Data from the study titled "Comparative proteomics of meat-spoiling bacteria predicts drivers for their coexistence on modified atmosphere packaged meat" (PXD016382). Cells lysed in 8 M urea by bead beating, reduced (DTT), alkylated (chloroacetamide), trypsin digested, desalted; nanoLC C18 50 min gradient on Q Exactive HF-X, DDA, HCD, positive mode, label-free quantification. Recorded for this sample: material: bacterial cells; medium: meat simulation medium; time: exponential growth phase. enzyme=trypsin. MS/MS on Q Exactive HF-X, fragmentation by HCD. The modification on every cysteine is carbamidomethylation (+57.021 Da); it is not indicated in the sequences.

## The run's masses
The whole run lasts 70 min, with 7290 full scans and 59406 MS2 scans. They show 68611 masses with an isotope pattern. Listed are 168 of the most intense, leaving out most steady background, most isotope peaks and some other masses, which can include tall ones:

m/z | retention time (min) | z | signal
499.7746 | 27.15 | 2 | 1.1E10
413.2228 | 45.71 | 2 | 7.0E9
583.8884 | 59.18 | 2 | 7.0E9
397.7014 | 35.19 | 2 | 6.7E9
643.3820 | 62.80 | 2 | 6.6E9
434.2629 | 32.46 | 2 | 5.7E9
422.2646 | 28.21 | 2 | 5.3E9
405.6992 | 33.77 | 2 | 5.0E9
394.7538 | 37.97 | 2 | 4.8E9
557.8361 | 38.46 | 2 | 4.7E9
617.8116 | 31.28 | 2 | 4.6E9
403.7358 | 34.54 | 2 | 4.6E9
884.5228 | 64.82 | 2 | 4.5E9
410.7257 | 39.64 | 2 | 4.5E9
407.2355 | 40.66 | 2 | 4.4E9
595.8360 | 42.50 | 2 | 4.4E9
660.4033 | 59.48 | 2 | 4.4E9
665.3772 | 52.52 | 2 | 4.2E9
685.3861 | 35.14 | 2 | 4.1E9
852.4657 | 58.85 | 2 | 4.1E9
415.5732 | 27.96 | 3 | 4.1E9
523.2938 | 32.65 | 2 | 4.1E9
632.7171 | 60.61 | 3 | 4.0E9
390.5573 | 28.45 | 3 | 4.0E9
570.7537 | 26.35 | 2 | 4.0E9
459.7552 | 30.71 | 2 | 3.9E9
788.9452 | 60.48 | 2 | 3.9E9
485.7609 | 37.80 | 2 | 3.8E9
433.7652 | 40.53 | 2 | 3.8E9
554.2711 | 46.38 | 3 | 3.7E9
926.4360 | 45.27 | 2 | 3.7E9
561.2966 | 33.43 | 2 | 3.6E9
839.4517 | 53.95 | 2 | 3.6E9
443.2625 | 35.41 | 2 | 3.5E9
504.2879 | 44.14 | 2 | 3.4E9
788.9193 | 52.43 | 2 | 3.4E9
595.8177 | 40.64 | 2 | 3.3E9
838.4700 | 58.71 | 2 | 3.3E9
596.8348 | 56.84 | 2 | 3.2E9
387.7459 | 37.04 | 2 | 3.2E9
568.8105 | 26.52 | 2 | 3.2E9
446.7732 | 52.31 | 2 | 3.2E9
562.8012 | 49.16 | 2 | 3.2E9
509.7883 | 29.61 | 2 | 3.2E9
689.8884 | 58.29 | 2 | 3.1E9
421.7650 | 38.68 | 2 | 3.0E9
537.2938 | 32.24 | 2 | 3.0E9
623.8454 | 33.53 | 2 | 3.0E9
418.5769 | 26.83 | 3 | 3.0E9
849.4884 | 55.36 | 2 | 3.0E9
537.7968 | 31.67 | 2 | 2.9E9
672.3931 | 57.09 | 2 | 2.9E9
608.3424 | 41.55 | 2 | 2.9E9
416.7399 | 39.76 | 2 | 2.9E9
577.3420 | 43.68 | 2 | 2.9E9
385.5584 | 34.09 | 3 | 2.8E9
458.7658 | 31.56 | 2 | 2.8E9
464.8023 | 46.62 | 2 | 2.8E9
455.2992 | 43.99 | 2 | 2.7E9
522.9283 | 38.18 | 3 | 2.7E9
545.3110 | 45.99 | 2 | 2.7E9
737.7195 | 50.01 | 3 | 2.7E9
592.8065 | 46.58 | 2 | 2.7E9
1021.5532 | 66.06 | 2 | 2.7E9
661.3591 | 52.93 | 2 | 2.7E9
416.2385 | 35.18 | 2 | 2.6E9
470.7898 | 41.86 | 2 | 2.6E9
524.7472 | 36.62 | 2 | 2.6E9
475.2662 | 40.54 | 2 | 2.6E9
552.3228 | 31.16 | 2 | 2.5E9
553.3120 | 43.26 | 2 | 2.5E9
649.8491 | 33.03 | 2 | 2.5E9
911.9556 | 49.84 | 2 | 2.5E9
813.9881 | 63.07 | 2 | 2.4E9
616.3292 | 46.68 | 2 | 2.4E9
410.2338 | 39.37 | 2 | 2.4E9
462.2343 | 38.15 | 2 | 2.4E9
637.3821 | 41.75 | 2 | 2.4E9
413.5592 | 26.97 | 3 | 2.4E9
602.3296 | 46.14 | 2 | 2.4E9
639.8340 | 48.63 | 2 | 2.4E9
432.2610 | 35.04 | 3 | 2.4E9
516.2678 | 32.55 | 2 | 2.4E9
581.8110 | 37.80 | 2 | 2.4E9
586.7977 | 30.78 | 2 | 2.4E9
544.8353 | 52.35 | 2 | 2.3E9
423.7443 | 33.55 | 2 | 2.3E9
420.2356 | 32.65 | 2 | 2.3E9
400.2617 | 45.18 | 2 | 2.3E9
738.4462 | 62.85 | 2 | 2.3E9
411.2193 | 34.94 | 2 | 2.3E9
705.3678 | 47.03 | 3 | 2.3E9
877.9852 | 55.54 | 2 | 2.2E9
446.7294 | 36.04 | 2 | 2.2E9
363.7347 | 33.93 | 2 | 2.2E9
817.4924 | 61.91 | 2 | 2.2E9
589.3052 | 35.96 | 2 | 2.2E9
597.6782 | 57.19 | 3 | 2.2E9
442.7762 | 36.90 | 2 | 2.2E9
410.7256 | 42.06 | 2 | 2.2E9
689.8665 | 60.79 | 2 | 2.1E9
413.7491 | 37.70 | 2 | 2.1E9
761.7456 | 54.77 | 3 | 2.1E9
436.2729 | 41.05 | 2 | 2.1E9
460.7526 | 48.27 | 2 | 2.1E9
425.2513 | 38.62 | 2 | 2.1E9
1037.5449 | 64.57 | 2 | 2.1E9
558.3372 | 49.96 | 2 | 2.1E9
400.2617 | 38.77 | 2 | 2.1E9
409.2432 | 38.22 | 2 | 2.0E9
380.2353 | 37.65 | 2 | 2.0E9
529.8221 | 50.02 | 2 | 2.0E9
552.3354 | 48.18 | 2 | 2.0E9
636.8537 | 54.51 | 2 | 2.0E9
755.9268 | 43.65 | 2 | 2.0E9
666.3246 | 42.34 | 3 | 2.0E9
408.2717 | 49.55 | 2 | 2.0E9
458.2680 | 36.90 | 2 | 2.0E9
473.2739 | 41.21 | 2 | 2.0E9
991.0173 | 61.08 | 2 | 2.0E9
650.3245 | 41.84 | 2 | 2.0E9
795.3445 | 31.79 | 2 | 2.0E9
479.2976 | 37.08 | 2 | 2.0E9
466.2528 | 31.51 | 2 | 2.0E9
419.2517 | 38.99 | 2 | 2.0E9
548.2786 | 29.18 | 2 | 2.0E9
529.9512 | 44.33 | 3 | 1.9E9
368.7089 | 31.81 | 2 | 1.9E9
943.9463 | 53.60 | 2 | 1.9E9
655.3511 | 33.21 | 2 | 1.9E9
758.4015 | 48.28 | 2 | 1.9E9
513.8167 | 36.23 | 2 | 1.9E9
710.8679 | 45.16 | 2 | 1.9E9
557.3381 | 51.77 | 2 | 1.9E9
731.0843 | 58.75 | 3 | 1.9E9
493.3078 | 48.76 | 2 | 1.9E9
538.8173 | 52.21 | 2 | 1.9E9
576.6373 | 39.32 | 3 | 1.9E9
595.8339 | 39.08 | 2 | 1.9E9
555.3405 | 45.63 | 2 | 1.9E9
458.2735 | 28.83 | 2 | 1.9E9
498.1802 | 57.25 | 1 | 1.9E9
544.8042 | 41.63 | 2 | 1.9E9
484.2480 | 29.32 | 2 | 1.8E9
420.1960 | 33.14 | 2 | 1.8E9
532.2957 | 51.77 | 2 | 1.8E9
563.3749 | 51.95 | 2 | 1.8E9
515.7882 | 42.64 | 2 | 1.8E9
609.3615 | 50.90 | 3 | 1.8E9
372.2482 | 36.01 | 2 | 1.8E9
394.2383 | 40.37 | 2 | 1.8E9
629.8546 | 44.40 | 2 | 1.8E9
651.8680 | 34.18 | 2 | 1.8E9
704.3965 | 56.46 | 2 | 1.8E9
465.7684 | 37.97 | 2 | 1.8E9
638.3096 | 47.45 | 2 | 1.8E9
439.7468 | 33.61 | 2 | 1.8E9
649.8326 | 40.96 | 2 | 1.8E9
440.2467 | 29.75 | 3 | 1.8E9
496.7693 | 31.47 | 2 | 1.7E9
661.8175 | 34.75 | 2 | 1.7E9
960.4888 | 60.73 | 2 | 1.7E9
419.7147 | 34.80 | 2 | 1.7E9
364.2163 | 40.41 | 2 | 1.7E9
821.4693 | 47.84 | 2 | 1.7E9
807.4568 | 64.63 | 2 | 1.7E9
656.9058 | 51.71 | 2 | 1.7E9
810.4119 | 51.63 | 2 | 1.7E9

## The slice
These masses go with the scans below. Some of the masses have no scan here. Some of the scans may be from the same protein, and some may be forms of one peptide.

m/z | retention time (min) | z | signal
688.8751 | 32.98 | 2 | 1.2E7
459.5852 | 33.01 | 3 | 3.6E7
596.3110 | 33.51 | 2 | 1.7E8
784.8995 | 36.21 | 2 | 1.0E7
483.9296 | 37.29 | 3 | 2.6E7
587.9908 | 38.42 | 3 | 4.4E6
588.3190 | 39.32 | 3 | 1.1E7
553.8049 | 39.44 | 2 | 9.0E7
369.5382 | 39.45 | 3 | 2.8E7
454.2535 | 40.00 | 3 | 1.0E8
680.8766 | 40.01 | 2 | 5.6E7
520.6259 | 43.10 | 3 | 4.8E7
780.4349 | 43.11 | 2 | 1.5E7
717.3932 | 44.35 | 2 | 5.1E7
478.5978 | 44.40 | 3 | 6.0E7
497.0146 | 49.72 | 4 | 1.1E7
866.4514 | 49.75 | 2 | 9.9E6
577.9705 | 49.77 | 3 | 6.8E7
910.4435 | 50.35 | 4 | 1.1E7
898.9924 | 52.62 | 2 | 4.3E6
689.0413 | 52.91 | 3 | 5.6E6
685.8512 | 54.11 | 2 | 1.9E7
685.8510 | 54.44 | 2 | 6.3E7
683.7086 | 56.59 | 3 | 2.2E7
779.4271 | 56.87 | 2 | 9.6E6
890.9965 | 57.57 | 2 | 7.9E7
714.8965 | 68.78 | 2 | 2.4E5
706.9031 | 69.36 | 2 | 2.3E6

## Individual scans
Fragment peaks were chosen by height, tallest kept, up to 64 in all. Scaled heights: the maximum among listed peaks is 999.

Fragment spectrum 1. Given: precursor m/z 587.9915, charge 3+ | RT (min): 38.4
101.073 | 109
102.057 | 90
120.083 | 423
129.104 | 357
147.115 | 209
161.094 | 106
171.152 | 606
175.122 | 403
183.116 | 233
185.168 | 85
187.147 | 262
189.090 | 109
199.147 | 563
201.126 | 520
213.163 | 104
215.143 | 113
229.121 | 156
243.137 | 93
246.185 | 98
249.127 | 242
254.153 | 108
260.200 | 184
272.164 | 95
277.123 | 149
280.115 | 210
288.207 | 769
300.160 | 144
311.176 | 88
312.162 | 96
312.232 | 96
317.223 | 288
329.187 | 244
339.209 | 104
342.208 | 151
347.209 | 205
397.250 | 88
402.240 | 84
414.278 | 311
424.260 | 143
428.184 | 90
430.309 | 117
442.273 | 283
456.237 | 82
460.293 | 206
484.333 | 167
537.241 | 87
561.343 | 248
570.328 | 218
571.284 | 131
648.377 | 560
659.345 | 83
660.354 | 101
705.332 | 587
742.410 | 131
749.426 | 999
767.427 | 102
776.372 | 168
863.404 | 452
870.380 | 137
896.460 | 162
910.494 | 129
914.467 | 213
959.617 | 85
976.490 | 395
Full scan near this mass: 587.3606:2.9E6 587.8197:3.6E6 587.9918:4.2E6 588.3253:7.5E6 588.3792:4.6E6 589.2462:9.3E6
Best match: EVTIKDNNVTSTIATR
Reliability: very high, 99%
Source protein: Pyruvate carboxylase (CNY62_02285, A0A1D2LTM3)
Interpreted peaks: 175.12 y1, 347.21 y3, 460.29 y4, 561.34 y5, 648.38 y6, 749.43 y7, 660.35 y12++, 767.43 y14++, 229.12 b2, 914.47 b8, 312.16 b3-H2O, 896.46 b8-H2O, 102.06 a1, 201.13 a2
Probable second peptide in the scan: VVISAPASGDMK, charge 2, m/z 587.82; its peaks: 147.12 y1, 199.15 b2, 312.23 b3, 537.24 y5, 705.33 y7, 776.37 y8, 863.40 y9, 976.49 y10

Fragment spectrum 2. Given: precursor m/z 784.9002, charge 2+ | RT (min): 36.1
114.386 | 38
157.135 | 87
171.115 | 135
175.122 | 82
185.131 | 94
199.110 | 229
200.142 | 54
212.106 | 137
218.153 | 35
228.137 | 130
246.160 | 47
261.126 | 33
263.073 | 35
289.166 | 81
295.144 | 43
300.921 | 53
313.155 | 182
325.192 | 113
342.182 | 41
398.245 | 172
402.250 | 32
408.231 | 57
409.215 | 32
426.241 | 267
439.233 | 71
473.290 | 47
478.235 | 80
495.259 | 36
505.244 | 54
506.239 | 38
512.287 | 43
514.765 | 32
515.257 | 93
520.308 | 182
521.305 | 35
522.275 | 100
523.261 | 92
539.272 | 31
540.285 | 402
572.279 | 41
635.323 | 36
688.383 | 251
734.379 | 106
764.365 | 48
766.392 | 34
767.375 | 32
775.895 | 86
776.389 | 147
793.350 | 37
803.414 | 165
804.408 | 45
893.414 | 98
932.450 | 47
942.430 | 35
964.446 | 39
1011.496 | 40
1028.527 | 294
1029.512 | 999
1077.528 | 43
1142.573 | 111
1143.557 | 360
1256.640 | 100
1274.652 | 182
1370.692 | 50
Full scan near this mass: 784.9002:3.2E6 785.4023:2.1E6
Best match: TPNLNPEN[Deamidated]SQAINR
Reliability: very high, 99%
Source protein: Pyruvate carboxylase (CNY62_02285, A0A1D2LTM3)
Interpreted peaks: 175.12 y1, 289.17 y2, 402.25 y3, 473.29 y4, 688.38 y6, 803.41 y7, 932.45 y8, 1029.51 y9, 515.26 y9++, 1143.56 y10, 572.28 y10++, 1256.64 y11, 1370.69 y12, 734.38 y13++, 199.11 b2, 313.16 b3, 426.24 b4, 540.29 b5, 1011.50 y9-H2O, 295.14 b3-H2O, 408.23 b4-H2O, 409.22 b4-NH3, 522.28 b5-H2O, 523.26 b5-NH3, 171.12 a2, 398.25 a4, 512.29 a5, 775.90 precursor-H2O++, 776.39 precursor-NH3++, 157.14 int. AI-CO, 185.13 int. AI, 200.14 int. NL-CO, 212.11 int. PN, 228.14 int. NL, 325.19 int. PNL, 342.18 int. NLN, 439.23 int. PNLN

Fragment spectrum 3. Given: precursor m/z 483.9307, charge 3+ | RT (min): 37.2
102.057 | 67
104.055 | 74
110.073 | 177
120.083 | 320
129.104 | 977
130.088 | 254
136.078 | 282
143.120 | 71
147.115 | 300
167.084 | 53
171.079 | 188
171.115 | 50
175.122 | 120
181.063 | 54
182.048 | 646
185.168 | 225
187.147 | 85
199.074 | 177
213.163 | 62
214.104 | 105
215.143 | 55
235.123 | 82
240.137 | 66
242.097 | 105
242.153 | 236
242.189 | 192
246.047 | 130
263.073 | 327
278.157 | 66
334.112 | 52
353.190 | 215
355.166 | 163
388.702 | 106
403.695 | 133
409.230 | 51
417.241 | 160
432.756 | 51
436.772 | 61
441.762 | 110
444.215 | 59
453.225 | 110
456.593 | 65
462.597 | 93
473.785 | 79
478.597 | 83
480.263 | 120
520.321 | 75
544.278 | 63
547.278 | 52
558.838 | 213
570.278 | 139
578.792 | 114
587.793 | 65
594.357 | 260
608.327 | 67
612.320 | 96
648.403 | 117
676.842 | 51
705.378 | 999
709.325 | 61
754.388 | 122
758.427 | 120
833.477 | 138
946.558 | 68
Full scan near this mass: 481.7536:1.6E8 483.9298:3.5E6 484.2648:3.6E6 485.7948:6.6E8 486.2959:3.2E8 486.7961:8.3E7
Best match: DM[Oxidation]AGILKPQAAYR
Reliability: very high, 99%
Source protein: Pyruvate carboxylase (CNY62_02285, A0A1D2LTM3)
Interpreted peaks: 175.12 y1, 409.23 y3, 480.26 y4, 608.33 y5, 705.38 y6, 353.19 y6++, 833.48 y7, 417.24 y7++, 946.56 y8, 473.79 y8++, 558.84 y10++, 594.36 y11++, 263.07 b2, 334.11 b3, 199.07 b2-CH4SO, 462.60 precursor-CH4SO+++, 242.15 int. AGI, 104.06 Imm-M, 136.08 Imm-Y

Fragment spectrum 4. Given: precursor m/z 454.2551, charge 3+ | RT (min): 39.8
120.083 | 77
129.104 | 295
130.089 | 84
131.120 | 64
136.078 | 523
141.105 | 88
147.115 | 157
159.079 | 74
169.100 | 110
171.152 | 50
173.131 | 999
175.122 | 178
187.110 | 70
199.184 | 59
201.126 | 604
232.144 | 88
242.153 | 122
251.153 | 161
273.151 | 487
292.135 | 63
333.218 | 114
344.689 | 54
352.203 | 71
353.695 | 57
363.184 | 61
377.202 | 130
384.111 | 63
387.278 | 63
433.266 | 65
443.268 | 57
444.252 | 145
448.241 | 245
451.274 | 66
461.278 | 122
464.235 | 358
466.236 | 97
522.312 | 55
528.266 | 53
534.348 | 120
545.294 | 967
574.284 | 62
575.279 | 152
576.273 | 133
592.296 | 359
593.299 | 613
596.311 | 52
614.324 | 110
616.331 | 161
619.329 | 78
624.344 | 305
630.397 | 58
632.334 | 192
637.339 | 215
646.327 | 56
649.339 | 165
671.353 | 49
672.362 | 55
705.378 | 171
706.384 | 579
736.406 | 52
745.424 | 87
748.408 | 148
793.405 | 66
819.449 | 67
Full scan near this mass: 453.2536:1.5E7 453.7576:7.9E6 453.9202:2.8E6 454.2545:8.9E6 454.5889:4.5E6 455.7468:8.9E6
Best match: SKDITSIAPAMAR
Reliability: very high, 99%
Source protein: Pyruvate carboxylase (CNY62_02285, A0A1D2LTM3)
Interpreted peaks: 175.12 y1, 377.20 y3, 448.24 y4, 616.33 y6, 444.25 b4, 545.29 b5, 273.15 b5++, 632.33 b6, 745.42 b7, 528.27 b5-NH3, 614.32 b6-H2O
Probable second peptide in the scan: IHTVADVYQSVK, charge 3, m/z 453.92; its peaks: 147.12 y1, 251.15 b2, 333.22 y3, 352.20 b3, 451.27 b4, 461.28 y4, 522.31 b5, 624.34 y5, 637.34 b6, 736.41 b7

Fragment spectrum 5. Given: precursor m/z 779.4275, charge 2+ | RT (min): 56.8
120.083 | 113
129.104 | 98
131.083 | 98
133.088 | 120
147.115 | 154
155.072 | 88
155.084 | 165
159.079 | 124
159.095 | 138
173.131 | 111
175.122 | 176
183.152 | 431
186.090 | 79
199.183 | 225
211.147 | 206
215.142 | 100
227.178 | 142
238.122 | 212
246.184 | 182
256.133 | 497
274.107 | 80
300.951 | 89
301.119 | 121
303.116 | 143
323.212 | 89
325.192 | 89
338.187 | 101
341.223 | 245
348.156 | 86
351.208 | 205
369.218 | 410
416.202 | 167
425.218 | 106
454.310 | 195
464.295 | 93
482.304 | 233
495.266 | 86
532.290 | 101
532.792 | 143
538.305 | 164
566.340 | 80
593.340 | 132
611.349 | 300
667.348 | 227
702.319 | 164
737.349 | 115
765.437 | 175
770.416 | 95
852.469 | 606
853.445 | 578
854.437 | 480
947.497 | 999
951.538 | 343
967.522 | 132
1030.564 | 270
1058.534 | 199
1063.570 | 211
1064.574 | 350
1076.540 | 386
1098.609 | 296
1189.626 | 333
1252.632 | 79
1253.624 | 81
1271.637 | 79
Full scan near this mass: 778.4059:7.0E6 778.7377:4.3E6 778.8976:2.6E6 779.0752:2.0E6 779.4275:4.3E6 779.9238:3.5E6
Best match: PGTLLEPINFDDVK
Reliability: very high, 99%
Source protein: Pyruvate carboxylase (CNY62_02285, A0A1D2LTM3)
Interpreted peaks: 147.12 y1, 246.18 y2, 947.50 y8, 1076.54 y9, 1189.63 y10, 155.08 b2, 256.13 b3, 369.22 b4, 482.30 b5, 611.35 b6, 129.10 y1-H2O, 1058.53 y9-H2O, 238.12 b3-H2O, 351.21 b4-H2O, 464.30 b5-H2O, 593.34 b6-H2O, 341.22 a4, 454.31 a5, 770.42 precursor-H2O++, 325.19 int. PIN, 702.32 int. PINFDD, 120.08 Imm-F

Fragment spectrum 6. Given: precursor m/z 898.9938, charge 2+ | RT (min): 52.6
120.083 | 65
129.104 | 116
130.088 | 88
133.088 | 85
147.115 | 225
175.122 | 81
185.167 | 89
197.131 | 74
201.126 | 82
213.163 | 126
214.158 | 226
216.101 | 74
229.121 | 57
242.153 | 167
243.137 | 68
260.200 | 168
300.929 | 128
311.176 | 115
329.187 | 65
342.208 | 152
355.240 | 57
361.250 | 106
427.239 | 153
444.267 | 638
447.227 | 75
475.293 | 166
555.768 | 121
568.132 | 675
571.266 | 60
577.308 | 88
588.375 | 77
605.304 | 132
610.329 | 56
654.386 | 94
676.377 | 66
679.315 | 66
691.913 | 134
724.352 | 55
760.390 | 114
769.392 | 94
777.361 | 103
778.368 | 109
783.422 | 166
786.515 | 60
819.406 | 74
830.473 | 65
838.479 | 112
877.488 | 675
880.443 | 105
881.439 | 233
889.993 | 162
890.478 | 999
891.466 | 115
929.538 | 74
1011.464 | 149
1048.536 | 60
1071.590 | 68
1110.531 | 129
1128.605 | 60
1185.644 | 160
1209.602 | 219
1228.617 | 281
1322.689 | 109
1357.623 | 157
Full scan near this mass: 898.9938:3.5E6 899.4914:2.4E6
Best match: QILEQGGPQAVVDW[Oxidation]IK
Reliability: moderate, 75%
Competing matches: something else [very low, 25%]
Source protein: Pyruvate carboxylase (CNY62_02285, A0A1D2LTM3), if the peptide is right
Interpreted peaks: 147.12 y1, 260.20 y2, 577.31 y4, 676.38 y5, 1071.59 y9, 1185.64 y11, 242.15 b2, 355.24 b3, 129.10 y1-H2O, 130.09 y1-NH3, 444.27 y3-H2O, 214.16 a2, 889.99 precursor-H2O++, 890.48 precursor-NH3++, 610.33 int. PQAVVD

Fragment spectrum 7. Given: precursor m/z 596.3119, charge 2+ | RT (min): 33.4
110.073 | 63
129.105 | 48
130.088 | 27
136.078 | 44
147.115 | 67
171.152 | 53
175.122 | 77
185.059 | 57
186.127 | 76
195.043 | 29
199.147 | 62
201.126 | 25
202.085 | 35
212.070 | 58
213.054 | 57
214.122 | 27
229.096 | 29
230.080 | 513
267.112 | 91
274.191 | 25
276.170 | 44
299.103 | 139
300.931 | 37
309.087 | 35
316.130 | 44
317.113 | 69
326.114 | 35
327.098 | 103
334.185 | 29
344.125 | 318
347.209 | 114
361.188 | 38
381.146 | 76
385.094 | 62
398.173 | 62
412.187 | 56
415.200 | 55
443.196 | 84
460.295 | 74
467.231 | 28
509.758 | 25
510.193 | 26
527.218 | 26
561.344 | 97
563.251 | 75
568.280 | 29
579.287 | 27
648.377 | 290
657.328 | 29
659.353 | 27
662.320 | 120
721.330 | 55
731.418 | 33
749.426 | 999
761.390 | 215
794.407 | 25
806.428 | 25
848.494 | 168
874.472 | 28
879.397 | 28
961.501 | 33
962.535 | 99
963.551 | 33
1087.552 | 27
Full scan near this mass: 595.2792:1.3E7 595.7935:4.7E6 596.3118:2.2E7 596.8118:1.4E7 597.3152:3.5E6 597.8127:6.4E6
Against scan 1, the neutral mass is about 570.34 Da lighter. Recurring here: scan 1's y1, y3, y4, y5, y6 and y7. Shifted by that mass: that scan's b8 to 344.13 (b3 here).
Best match: DNNVTSTIATR
Reliability: very high, 99%
Source protein: Pyruvate carboxylase (CNY62_02285, A0A1D2LTM3)
Interpreted peaks: 175.12 y1, 276.17 y2, 347.21 y3, 460.30 y4, 561.34 y5, 648.38 y6, 749.43 y7, 848.49 y8, 962.54 y9, 230.08 b2, 344.13 b3, 443.20 b4, 731.42 y7-H2O, 212.07 b2-H2O, 213.05 b2-NH3, 326.11 b3-H2O, 327.10 b3-NH3, 527.22 b5-NH3, 202.09 a2, 316.13 a3, 415.20 a4, 186.13 int. NV-CO, 201.13 int. VT, 214.12 int. NV, 229.10 int. NN

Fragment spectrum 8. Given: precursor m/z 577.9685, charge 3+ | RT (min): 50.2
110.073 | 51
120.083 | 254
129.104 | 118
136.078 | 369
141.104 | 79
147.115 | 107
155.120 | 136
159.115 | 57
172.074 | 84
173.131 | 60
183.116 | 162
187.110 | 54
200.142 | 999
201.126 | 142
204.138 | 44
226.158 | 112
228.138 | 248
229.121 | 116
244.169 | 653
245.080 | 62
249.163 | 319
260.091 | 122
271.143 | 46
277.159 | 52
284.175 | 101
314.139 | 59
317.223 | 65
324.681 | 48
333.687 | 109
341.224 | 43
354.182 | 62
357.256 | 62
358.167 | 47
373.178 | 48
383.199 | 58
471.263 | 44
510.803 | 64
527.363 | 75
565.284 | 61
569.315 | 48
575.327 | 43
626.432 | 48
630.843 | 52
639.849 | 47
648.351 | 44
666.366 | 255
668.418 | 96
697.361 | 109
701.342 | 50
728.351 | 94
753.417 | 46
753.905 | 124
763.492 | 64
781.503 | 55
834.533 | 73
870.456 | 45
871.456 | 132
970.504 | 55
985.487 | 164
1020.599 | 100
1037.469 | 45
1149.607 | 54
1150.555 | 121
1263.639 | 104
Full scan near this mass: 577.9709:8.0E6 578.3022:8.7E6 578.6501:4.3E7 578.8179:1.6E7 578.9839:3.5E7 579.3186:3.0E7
Best match: YIGNVTVN[Deamidated]GFPGIDHK
Reliability: high, 85%
Competing matches: something else [very low, 15%]
Source protein: Pyruvate carboxylase (CNY62_02285, A0A1D2LTM3)
Interpreted peaks: 147.12 y1, 284.18 y2, 569.32 y5, 666.37 y6, 333.69 y6++, 870.46 y8, 985.49 y9, 277.16 b2, 129.10 y1-H2O, 648.35 y6-H2O, 324.68 y6-H2O++, 249.16 a2, 271.14 int. GNV, 373.18 int. TVN[Deamidated]G, 383.20 int. PGID, 110.07 Imm-H, 120.08 Imm-F, 136.08 Imm-Y

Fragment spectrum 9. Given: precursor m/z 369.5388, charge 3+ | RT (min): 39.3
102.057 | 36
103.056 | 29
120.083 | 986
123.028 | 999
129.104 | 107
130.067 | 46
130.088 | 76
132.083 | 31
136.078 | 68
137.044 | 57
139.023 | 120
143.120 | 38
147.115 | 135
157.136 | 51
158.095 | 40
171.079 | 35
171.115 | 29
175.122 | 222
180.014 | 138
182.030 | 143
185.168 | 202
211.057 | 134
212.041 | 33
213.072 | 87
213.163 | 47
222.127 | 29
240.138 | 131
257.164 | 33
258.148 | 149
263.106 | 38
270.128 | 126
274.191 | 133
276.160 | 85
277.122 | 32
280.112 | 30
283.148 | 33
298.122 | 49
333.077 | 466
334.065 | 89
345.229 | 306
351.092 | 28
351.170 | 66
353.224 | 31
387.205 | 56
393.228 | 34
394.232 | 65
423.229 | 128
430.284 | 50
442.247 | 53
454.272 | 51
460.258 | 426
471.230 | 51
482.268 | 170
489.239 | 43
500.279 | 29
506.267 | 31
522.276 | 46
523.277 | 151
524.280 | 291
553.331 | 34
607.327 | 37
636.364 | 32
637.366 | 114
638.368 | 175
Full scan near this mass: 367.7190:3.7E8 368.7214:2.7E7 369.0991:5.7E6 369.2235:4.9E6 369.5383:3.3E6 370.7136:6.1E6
Best match: EKELFDAVR
Reliability: very high, 98%
Source protein: Pyruvate carboxylase (CNY62_02285, A0A1D2LTM3)
Interpreted peaks: 175.12 y1, 274.19 y2, 345.23 y3, 460.26 y4, 607.33 y5, 258.15 b2, 500.28 b4, 158.10 y1-NH3, 257.16 y2-NH3, 442.25 y4-H2O, 240.14 b2-H2O, 482.27 b4-H2O, 102.06 a1, 120.08 Imm-F

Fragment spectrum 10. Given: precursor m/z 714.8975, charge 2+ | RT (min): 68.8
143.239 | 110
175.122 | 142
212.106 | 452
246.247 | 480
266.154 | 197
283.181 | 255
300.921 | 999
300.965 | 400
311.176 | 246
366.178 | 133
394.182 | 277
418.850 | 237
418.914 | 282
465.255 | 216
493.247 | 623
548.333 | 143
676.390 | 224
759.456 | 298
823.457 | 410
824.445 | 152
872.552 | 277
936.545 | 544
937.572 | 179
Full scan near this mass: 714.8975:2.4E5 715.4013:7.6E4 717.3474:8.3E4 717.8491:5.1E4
Best match: [Gln->pyro-Glu]-QAPNVLFQM[Oxidation]LLR
Reliability: high, 90%
Source protein: Pyruvate carboxylase (CNY62_02285, A0A1D2LTM3)
Interpreted peaks: 175.12 y1, 548.33 y4, 676.39 y5, 823.46 y6, 936.55 y7, 394.18 b4, 493.25 b5, 759.46 y6-CH4SO, 872.55 y7-CH4SO, 465.26 a5, 311.18 int. PNV

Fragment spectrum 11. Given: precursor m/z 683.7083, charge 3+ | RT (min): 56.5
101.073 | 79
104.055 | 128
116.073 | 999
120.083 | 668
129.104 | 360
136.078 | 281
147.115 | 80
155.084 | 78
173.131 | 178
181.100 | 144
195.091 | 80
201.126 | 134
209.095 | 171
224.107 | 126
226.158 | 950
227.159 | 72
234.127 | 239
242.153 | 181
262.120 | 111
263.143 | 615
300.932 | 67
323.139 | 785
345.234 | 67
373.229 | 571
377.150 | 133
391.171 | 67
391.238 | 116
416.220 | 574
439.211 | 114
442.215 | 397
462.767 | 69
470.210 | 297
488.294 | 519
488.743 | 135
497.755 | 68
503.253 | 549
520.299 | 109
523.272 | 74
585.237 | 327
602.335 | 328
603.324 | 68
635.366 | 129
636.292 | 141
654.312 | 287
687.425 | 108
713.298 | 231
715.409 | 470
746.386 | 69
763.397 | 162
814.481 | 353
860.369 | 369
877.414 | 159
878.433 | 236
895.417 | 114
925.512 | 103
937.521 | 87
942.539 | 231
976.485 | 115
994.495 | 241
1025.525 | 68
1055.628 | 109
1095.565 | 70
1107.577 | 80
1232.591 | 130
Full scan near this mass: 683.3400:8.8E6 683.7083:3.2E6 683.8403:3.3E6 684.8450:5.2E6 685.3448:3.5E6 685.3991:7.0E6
Best match: GHVGATMPGSVLQVLVSPGDK
Reliability: very high, 99%
Source protein: Pyruvate carboxylase (CNY62_02285, A0A1D2LTM3)
Interpreted peaks: 147.12 y1, 416.22 y4, 503.25 y5, 715.41 y7, 814.48 y8, 942.54 y9, 1055.63 y10, 195.09 b2, 523.27 b6, 654.31 b7, 895.42 b10, 994.50 b11, 497.76 b11++, 1107.58 b12, 129.10 y1-H2O, 925.51 y9-NH3, 462.77 y9-H2O++, 877.41 b10-H2O, 439.21 b10-H2O++, 976.49 b11-H2O, 488.74 b11-H2O++, 101.07 Imm-Q, 104.06 Imm-M

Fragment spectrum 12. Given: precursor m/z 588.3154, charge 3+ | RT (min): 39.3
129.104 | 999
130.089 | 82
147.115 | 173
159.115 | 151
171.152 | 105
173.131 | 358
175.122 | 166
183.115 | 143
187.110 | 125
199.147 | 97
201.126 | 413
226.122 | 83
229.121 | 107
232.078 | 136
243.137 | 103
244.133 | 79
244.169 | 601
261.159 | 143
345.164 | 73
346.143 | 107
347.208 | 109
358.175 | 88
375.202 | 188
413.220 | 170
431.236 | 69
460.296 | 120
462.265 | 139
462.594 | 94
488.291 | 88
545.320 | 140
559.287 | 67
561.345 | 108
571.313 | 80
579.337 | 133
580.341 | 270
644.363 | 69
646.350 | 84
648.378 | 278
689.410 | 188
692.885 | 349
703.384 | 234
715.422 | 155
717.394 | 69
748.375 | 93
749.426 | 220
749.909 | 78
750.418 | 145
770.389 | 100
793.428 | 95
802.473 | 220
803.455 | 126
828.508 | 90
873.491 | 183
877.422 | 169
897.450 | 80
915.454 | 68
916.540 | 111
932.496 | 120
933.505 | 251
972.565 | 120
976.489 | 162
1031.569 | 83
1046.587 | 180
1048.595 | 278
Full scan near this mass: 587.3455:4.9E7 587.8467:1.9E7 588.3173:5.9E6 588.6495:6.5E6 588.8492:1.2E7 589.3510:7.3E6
Relative to scan 1, this peptide measures about 0.97 Da heavier. Shared peaks include that scan's b2, y1, y3, y4, y5, y6 and y7. Moved by the same mass: scan 1's b8 to 915.45.
Best match: EVTIKDNN[Deamidated]VTSTIATR
Reliability: low, 50%
Competing matches: EVTIKDN[Deamidated]NVTSTIATR [very low, 35%]
Source protein: Pyruvate carboxylase (CNY62_02285, A0A1D2LTM3)
Interpreted peaks for the first candidate: 175.12 y1, 347.21 y3, 460.30 y4, 561.35 y5, 648.38 y6, 749.43 y7, 717.39 y13++, 229.12 b2, 915.45 b8, 897.45 b8-H2O, 201.13 a2

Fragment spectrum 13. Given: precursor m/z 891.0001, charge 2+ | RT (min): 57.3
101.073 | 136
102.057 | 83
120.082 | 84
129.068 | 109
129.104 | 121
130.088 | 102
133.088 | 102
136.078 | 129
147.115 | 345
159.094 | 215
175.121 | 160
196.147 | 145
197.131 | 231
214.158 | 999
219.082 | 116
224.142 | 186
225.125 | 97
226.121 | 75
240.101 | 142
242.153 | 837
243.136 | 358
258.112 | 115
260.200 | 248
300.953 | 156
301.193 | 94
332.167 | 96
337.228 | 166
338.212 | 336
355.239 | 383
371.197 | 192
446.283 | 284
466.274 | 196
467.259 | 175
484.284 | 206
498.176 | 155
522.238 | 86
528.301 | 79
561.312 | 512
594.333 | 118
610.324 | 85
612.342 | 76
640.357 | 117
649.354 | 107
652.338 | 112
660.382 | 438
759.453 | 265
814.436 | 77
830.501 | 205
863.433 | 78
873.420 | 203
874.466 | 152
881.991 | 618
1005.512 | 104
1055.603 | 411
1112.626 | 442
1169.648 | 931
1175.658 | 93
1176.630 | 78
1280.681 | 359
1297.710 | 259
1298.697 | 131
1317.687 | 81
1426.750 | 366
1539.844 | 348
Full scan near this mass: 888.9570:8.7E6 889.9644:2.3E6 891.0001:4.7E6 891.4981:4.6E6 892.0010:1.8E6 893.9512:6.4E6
Best match: QILEQGGPQAVVDWIK
Reliability: very high, 99%
Source protein: Pyruvate carboxylase (CNY62_02285, A0A1D2LTM3)
Interpreted peaks: 147.12 y1, 260.20 y2, 446.28 y3, 561.31 y4, 660.38 y5, 759.45 y6, 1055.60 y9, 528.30 y9++, 1112.63 y10, 1169.65 y11, 1297.71 y12, 649.35 y12++, 1426.75 y13, 1539.84 y14, 242.15 b2, 355.24 b3, 484.28 b4, 612.34 b5, 129.10 y1-H2O, 130.09 y1-NH3, 1280.68 y12-NH3, 640.36 y12-H2O++, 224.14 b2-H2O, 225.13 b2-NH3, 337.23 b3-H2O, 338.21 b3-NH3, 466.27 b4-H2O, 467.26 b4-NH3, 594.33 b5-H2O, 652.34 b6-NH3, 1005.51 b10-NH3, 1317.69 b13-H2O, 101.07 a1, 214.16 a2, 881.99 precursor-H2O++, 226.12 int. PQ, 240.10 int. EQ-H2O, 243.14 int. LE, 258.11 int. EQ, 371.20 int. LEQ, 610.32 int. PQAVVD, 102.06 Imm-E, 159.09 Imm-W

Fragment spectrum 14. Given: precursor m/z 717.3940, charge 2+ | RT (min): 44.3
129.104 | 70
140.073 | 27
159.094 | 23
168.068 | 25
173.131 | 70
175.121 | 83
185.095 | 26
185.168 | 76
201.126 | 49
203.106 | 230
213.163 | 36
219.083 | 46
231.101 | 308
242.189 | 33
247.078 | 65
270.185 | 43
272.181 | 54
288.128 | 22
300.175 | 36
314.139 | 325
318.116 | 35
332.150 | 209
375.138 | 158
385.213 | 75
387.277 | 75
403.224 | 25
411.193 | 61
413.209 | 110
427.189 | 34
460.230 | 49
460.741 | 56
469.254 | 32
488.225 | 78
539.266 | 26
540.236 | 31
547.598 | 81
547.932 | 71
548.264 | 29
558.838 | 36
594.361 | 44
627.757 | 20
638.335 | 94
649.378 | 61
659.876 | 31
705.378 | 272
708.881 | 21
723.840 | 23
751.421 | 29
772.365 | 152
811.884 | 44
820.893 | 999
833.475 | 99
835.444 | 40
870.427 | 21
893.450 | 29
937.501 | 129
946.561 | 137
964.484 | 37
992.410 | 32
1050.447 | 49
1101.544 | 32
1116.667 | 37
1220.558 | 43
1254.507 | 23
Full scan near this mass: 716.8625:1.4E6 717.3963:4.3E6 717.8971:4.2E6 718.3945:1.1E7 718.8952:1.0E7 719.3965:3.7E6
Against scan 3, the neutral mass is about 16.00 Da lighter. Shared peaks include that scan's y1, y6, y7, y8, y10++ and y11++. Shifted by that mass: that scan's b2 to 247.08, b3 to 318.12.
Best match: DMAGILKPQAAYR
Reliability: very high, 99%
Source protein: Pyruvate carboxylase (CNY62_02285, A0A1D2LTM3)
Interpreted peaks: 175.12 y1, 705.38 y6, 833.48 y7, 946.56 y8, 1116.67 y10, 558.84 y10++, 594.36 y11++, 659.88 y12++, 247.08 b2, 318.12 b3, 375.14 b4, 488.23 b5, 937.50 b9-NH3, 469.25 b9-NH3++, 219.08 a2, 460.23 a5, 708.88 precursor-NH3++

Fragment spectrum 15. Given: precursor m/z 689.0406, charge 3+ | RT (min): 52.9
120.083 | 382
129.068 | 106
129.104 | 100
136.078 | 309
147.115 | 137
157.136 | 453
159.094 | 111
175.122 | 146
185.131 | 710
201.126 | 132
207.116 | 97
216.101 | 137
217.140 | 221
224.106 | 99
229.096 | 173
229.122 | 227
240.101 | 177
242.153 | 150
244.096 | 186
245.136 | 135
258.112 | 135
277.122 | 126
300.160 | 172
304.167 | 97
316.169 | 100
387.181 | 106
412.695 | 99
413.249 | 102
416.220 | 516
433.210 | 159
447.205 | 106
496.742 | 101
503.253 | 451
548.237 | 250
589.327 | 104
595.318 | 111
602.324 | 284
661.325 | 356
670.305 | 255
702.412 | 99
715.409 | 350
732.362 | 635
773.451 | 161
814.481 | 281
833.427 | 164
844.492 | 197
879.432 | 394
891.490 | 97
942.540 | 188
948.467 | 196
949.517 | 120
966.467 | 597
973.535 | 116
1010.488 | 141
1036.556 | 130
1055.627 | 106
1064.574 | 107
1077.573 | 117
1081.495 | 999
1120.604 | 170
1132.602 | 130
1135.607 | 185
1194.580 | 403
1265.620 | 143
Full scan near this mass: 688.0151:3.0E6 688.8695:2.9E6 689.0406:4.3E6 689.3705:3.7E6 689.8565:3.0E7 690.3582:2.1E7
Against scan 11, the neutral mass is about 16.00 Da heavier. Recurring here: scan 11's y1, y4, y5, y7, y8, y9 and y10. Shifted by that mass: that scan's b7 to 670.31, b11 to 1010.49.
Best match: GHVGATM[Oxidation]PGSVLQVLVSPGDK
Reliability: very high, 99%
Source protein: Pyruvate carboxylase (CNY62_02285, A0A1D2LTM3)
Interpreted peaks: 147.12 y1, 416.22 y4, 503.25 y5, 602.32 y6, 715.41 y7, 814.48 y8, 942.54 y9, 1055.63 y10, 670.31 b7, 412.70 b9++, 1010.49 b11, 129.10 y1-H2O, 447.21 b10-H2O++, 496.74 b11-H2O++
Probable second peptide in the scan: EQFEAALAEIEK, charge 2, m/z 689.36; its peaks: 258.11 b2, 589.33 y5, 702.41 y6, 773.45 y7, 844.49 y8, 973.54 y9, 1120.60 y10

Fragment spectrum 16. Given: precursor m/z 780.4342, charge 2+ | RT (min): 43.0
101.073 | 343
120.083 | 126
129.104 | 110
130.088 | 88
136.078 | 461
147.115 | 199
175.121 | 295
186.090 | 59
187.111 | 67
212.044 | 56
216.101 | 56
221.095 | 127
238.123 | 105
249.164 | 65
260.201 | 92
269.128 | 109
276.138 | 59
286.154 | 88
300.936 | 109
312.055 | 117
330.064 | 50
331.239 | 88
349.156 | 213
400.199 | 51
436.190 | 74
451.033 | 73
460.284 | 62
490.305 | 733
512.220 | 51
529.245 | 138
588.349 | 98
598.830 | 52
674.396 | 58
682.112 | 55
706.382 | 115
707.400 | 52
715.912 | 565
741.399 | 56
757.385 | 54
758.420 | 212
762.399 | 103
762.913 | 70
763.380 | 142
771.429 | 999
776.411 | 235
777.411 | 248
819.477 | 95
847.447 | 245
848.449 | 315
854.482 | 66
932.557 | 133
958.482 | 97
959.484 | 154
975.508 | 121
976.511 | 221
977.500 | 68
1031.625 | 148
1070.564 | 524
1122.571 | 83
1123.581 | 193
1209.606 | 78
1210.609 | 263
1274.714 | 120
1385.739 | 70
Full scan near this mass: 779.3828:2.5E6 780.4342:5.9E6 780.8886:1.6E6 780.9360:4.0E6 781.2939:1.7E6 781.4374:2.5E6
Best match: ERNEVLLTDTTLR
Reliability: very high, 99%
Source protein: Pyruvate carboxylase (CNY62_02285, A0A1D2LTM3)
Interpreted peaks: 175.12 y1, 490.31 y4, 706.38 y6, 932.56 y8, 1031.63 y9, 1274.71 y11, 715.91 y12++, 286.15 b2, 400.20 b3, 529.25 b4, 741.40 b6, 854.48 b7, 1070.56 b9, 1385.74 b12, 707.40 y12-NH3++, 269.13 b2-NH3, 512.22 b4-NH3, 771.43 precursor-H2O++
Probable second peptide in the scan: YGQSFQAGMGAEAIK, charge 2, m/z 779.38; its peaks: 147.12 y1, 221.10 b2, 260.20 y2, 331.24 y3, 349.16 b3, 436.19 b4, 460.28 y4, 776.41 y8, 847.45 y9, 975.51 y10, 1122.57 y11, 1209.61 y12

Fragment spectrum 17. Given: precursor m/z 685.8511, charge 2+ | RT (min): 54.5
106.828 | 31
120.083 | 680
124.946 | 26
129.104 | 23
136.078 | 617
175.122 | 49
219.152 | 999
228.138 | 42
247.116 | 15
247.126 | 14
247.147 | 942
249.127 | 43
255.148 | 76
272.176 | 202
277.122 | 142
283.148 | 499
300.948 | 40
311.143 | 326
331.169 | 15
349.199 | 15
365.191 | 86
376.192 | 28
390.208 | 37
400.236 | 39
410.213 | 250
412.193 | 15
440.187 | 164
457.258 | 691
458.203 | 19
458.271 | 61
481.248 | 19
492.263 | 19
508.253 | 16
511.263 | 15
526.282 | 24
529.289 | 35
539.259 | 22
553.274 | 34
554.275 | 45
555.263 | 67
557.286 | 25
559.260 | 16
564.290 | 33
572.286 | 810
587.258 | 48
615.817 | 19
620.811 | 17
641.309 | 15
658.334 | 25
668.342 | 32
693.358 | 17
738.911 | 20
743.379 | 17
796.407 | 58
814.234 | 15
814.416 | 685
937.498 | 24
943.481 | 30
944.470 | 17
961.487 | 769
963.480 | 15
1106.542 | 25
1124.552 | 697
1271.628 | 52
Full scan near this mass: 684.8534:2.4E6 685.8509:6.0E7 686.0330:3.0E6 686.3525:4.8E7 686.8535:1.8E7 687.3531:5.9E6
Best match: VFYFELN[Deamidated]GQPR
Reliability: very high, 99%
Source protein: Pyruvate carboxylase (CNY62_02285, A0A1D2LTM3)
Interpreted peaks: 175.12 y1, 272.18 y2, 400.24 y3, 457.26 y4, 572.29 y5, 814.42 y7, 961.49 y8, 481.25 y8++, 1124.55 y9, 1271.63 y10, 247.15 b2, 410.21 b3, 557.29 b4, 255.15 y2-NH3, 555.26 y5-NH3, 668.34 y6-NH3, 796.41 y7-H2O, 943.48 y8-H2O, 1106.54 y9-H2O, 219.15 a2, 529.29 a4, 249.13 int. FE-CO, 277.12 int. FE, 283.15 int. FY-CO, 311.14 int. FY, 390.21 int. FEL, 440.19 int. YFE, 553.27 int. YFEL, 587.26 int. FYFE, 120.08 Imm-F, 136.08 Imm-Y

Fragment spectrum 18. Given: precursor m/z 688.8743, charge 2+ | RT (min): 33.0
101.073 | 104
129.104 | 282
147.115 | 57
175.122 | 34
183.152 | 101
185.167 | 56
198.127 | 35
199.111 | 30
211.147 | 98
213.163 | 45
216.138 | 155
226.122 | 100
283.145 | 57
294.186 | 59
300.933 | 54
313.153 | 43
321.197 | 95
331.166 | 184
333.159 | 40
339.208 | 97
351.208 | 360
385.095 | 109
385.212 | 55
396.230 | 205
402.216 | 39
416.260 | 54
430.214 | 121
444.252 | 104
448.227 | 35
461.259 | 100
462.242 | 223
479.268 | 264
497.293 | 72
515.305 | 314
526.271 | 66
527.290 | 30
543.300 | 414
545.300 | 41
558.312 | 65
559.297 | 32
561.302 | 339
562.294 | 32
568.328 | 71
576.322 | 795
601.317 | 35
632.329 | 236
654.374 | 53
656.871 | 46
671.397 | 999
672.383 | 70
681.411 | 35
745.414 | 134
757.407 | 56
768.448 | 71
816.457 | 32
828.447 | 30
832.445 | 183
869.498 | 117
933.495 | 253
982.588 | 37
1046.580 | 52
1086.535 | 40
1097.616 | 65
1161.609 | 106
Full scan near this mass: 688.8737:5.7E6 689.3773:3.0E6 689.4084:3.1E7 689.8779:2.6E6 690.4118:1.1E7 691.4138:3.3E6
Against scan 4, this peptide measures about 15.99 Da heavier. Recurring here: scan 4's b4, b5, b6, b7 and y1.
Best match: SKDITSIAPAM[Oxidation]AR
Reliability: very high, 99%
Source protein: Pyruvate carboxylase (CNY62_02285, A0A1D2LTM3)
Interpreted peaks: 175.12 y1, 832.45 y8, 933.50 y9, 1046.58 y10, 1161.61 y11, 216.14 b2, 331.17 b3, 444.25 b4, 545.30 b5, 632.33 b6, 745.41 b7, 816.46 b8, 497.29 y5-CH4SO, 568.33 y6-CH4SO, 681.41 y7-CH4SO, 768.45 y8-CH4SO, 869.50 y9-CH4SO, 1097.62 y11-CH4SO, 198.13 b2-H2O, 199.11 b2-NH3, 313.15 b3-H2O, 527.29 b5-H2O, 656.87 precursor-CH4SO++

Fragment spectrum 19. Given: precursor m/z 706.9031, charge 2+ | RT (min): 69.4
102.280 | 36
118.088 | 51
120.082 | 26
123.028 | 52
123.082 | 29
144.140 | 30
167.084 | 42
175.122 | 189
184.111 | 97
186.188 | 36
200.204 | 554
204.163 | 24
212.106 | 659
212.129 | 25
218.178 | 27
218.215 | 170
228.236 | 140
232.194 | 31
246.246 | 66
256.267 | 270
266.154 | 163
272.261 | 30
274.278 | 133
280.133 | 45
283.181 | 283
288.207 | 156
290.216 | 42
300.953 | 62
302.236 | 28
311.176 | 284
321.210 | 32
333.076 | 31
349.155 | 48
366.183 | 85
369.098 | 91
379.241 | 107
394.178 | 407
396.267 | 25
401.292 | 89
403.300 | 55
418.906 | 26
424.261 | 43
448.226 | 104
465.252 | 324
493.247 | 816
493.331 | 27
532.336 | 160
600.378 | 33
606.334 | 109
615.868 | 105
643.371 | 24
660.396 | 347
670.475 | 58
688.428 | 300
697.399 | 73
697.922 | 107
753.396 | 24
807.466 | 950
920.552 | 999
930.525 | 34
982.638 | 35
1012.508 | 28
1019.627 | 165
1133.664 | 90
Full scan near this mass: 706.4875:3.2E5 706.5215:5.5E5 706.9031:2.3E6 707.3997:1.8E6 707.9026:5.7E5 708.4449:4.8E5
Relative to scan 10, the neutral mass is about 15.99 Da lighter. The peaks in common include that scan's b4, b5 and y1. Moved by the same mass: that scan's y4 to 532.34, y5 to 660.40, y6 to 807.47, y7 to 920.55.
Best match: [Gln->pyro-Glu]-QAPNVLFQMLLR
Reliability: very high, 99%
Source protein: Pyruvate carboxylase (CNY62_02285, A0A1D2LTM3)
Interpreted peaks: 175.12 y1, 288.21 y2, 401.29 y3, 532.34 y4, 660.40 y5, 807.47 y6, 920.55 y7, 1019.63 y8, 1133.66 y9, 615.87 y10++, 280.13 b3, 394.18 b4, 493.25 b5, 606.33 b6, 1012.51 b9, 643.37 y5-NH3, 366.18 a4, 465.25 a5, 184.11 int. PN-CO, 212.11 int. PN, 311.18 int. PNV, 424.26 int. PNVL, 120.08 Imm-F

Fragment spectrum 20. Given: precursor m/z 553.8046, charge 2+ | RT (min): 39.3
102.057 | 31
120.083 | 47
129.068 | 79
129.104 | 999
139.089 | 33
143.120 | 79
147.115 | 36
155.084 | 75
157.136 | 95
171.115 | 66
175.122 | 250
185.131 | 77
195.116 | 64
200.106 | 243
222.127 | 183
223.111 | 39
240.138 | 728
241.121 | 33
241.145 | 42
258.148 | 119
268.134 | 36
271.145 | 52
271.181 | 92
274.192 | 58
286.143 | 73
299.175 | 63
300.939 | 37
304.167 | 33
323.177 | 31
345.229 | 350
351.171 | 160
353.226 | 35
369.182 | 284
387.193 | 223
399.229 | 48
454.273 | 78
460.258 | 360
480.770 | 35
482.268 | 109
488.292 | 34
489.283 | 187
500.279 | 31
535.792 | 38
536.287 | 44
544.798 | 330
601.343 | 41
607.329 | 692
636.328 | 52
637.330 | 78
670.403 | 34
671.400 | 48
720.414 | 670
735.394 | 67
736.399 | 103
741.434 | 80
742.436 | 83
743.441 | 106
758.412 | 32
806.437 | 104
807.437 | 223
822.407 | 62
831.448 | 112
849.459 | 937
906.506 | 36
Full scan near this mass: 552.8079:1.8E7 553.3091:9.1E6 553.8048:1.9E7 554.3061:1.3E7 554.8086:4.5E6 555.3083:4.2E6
The same neutral mass as scan 9, in a different charge state and at about the same time. Recurring here: scan 9's b2, b4, y1, y2, y3, y4 and y5.
Best match: EKELFDAVR
Reliability: very high, 99%
Source protein: Pyruvate carboxylase (CNY62_02285, A0A1D2LTM3)
Interpreted peaks: 175.12 y1, 274.19 y2, 345.23 y3, 460.26 y4, 607.33 y5, 304.17 y5++, 720.41 y6, 849.46 y7, 489.28 y8++, 258.15 b2, 387.19 b3, 500.28 b4, 831.45 y7-H2O, 480.77 y8-NH3++, 240.14 b2-H2O, 241.12 b2-NH3, 369.18 b3-H2O, 482.27 b4-H2O, 102.06 a1, 544.80 precursor-H2O++, 143.12 int. AV-CO, 171.12 int. AV, 286.14 int. DAV, 120.08 Imm-F

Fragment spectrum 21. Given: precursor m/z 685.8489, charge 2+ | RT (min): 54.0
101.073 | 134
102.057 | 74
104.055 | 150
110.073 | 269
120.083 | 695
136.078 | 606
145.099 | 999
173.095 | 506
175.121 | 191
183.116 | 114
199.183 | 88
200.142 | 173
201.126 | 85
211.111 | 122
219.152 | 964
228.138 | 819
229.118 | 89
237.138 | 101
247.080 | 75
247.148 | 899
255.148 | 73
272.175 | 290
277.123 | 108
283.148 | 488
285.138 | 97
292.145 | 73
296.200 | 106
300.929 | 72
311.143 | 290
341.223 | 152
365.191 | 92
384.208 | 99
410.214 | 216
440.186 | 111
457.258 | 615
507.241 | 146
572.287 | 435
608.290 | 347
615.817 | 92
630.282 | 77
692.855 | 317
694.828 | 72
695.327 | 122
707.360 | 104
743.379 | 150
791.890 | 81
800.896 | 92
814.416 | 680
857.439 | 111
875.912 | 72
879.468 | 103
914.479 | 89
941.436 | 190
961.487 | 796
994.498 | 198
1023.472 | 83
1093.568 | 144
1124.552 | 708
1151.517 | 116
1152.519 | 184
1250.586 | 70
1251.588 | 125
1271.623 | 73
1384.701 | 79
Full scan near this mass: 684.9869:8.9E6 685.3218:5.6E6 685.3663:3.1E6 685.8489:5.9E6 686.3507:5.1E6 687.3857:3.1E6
Same precursor as scan 17 and at about the same time. The peaks in common include that scan's y1, y2, y4, y5, y7, y8, y9 and y10.
Best match: VFYFELN[Deamidated]GQPR
Reliability: very high, 99%
Source protein: Pyruvate carboxylase (CNY62_02285, A0A1D2LTM3)
Interpreted peaks: 175.12 y1, 272.18 y2, 457.26 y4, 572.29 y5, 814.42 y7, 961.49 y8, 1124.55 y9, 1271.62 y10, 247.15 b2, 410.21 b3, 255.15 y2-NH3, 219.15 a2, 277.12 int. FE, 283.15 int. FY-CO, 311.14 int. FY, 440.19 int. YFE, 101.07 Imm-Q, 102.06 Imm-E, 120.08 Imm-F, 136.08 Imm-Y

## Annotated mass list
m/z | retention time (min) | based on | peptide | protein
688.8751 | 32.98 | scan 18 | SKDITSIAPAM[Oxidation]AR | Pyruvate carboxylase (A0A1D2LTM3)
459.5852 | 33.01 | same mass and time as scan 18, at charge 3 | SKDITSIAPAM[Oxidation]AR | Pyruvate carboxylase (A0A1D2LTM3)
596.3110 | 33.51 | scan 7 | DNNVTSTIATR | Pyruvate carboxylase (A0A1D2LTM3)
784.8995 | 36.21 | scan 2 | TPNLNPEN[Deamidated]SQAINR | Pyruvate carboxylase (A0A1D2LTM3)
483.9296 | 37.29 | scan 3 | DM[Oxidation]AGILKPQAAYR | Pyruvate carboxylase (A0A1D2LTM3)
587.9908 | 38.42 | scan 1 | EVTIKDNNVTSTIATR | Pyruvate carboxylase (A0A1D2LTM3)
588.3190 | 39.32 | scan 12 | EVTIKDNN[Deamidated]VTSTIATR (site uncertain) | Pyruvate carboxylase (A0A1D2LTM3)
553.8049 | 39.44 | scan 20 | EKELFDAVR | Pyruvate carboxylase (A0A1D2LTM3)
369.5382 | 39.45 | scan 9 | EKELFDAVR | Pyruvate carboxylase (A0A1D2LTM3)
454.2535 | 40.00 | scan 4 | SKDITSIAPAMAR | Pyruvate carboxylase (A0A1D2LTM3)
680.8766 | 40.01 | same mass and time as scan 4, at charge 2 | SKDITSIAPAMAR | Pyruvate carboxylase (A0A1D2LTM3)
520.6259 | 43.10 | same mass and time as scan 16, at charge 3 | ERNEVLLTDTTLR | Pyruvate carboxylase (A0A1D2LTM3)
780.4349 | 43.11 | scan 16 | ERNEVLLTDTTLR | Pyruvate carboxylase (A0A1D2LTM3)
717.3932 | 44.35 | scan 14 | DMAGILKPQAAYR | Pyruvate carboxylase (A0A1D2LTM3)
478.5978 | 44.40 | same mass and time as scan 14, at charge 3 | DMAGILKPQAAYR | Pyruvate carboxylase (A0A1D2LTM3)
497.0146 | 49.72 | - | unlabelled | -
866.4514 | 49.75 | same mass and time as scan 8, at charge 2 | YIGNVTVN[Deamidated]GFPGIDHK | Pyruvate carboxylase (A0A1D2LTM3)
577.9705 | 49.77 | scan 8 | YIGNVTVN[Deamidated]GFPGIDHK | Pyruvate carboxylase (A0A1D2LTM3)
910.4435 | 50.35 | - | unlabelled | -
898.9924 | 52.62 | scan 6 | QILEQGGPQAVVDW[Oxidation]IK (uncertain) | Pyruvate carboxylase (A0A1D2LTM3), if the peptide is right
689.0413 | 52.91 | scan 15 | GHVGATM[Oxidation]PGSVLQVLVSPGDK | Pyruvate carboxylase (A0A1D2LTM3)
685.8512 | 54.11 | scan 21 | VFYFELN[Deamidated]GQPR | Pyruvate carboxylase (A0A1D2LTM3)
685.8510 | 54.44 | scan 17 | VFYFELN[Deamidated]GQPR | Pyruvate carboxylase (A0A1D2LTM3)
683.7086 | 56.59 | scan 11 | GHVGATMPGSVLQVLVSPGDK | Pyruvate carboxylase (A0A1D2LTM3)
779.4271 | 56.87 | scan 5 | PGTLLEPINFDDVK | Pyruvate carboxylase (A0A1D2LTM3)
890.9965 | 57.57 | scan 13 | QILEQGGPQAVVDWIK | Pyruvate carboxylase (A0A1D2LTM3)
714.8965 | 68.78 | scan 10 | [Gln->pyro-Glu]-QAPNVLFQM[Oxidation]LLR | Pyruvate carboxylase (A0A1D2LTM3)
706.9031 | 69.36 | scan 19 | [Gln->pyro-Glu]-QAPNVLFQMLLR | Pyruvate carboxylase (A0A1D2LTM3)

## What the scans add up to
- Scans 1, 2, 3, 4, 5, 7, 8, 9, 10, 11, 12, 13, 14, 15, 16, 17, 18, 19, 20 and 21: 13 peptides of Pyruvate carboxylase (CNY62_02285, A0A1D2LTM3). These scans cover residues 472-496, 512-540, 553-565, 602-613, 711-723, 791-804, 944-957, 1041-1067 and 1076-1096 of its 1144 residues. Scan 6 may belong here too.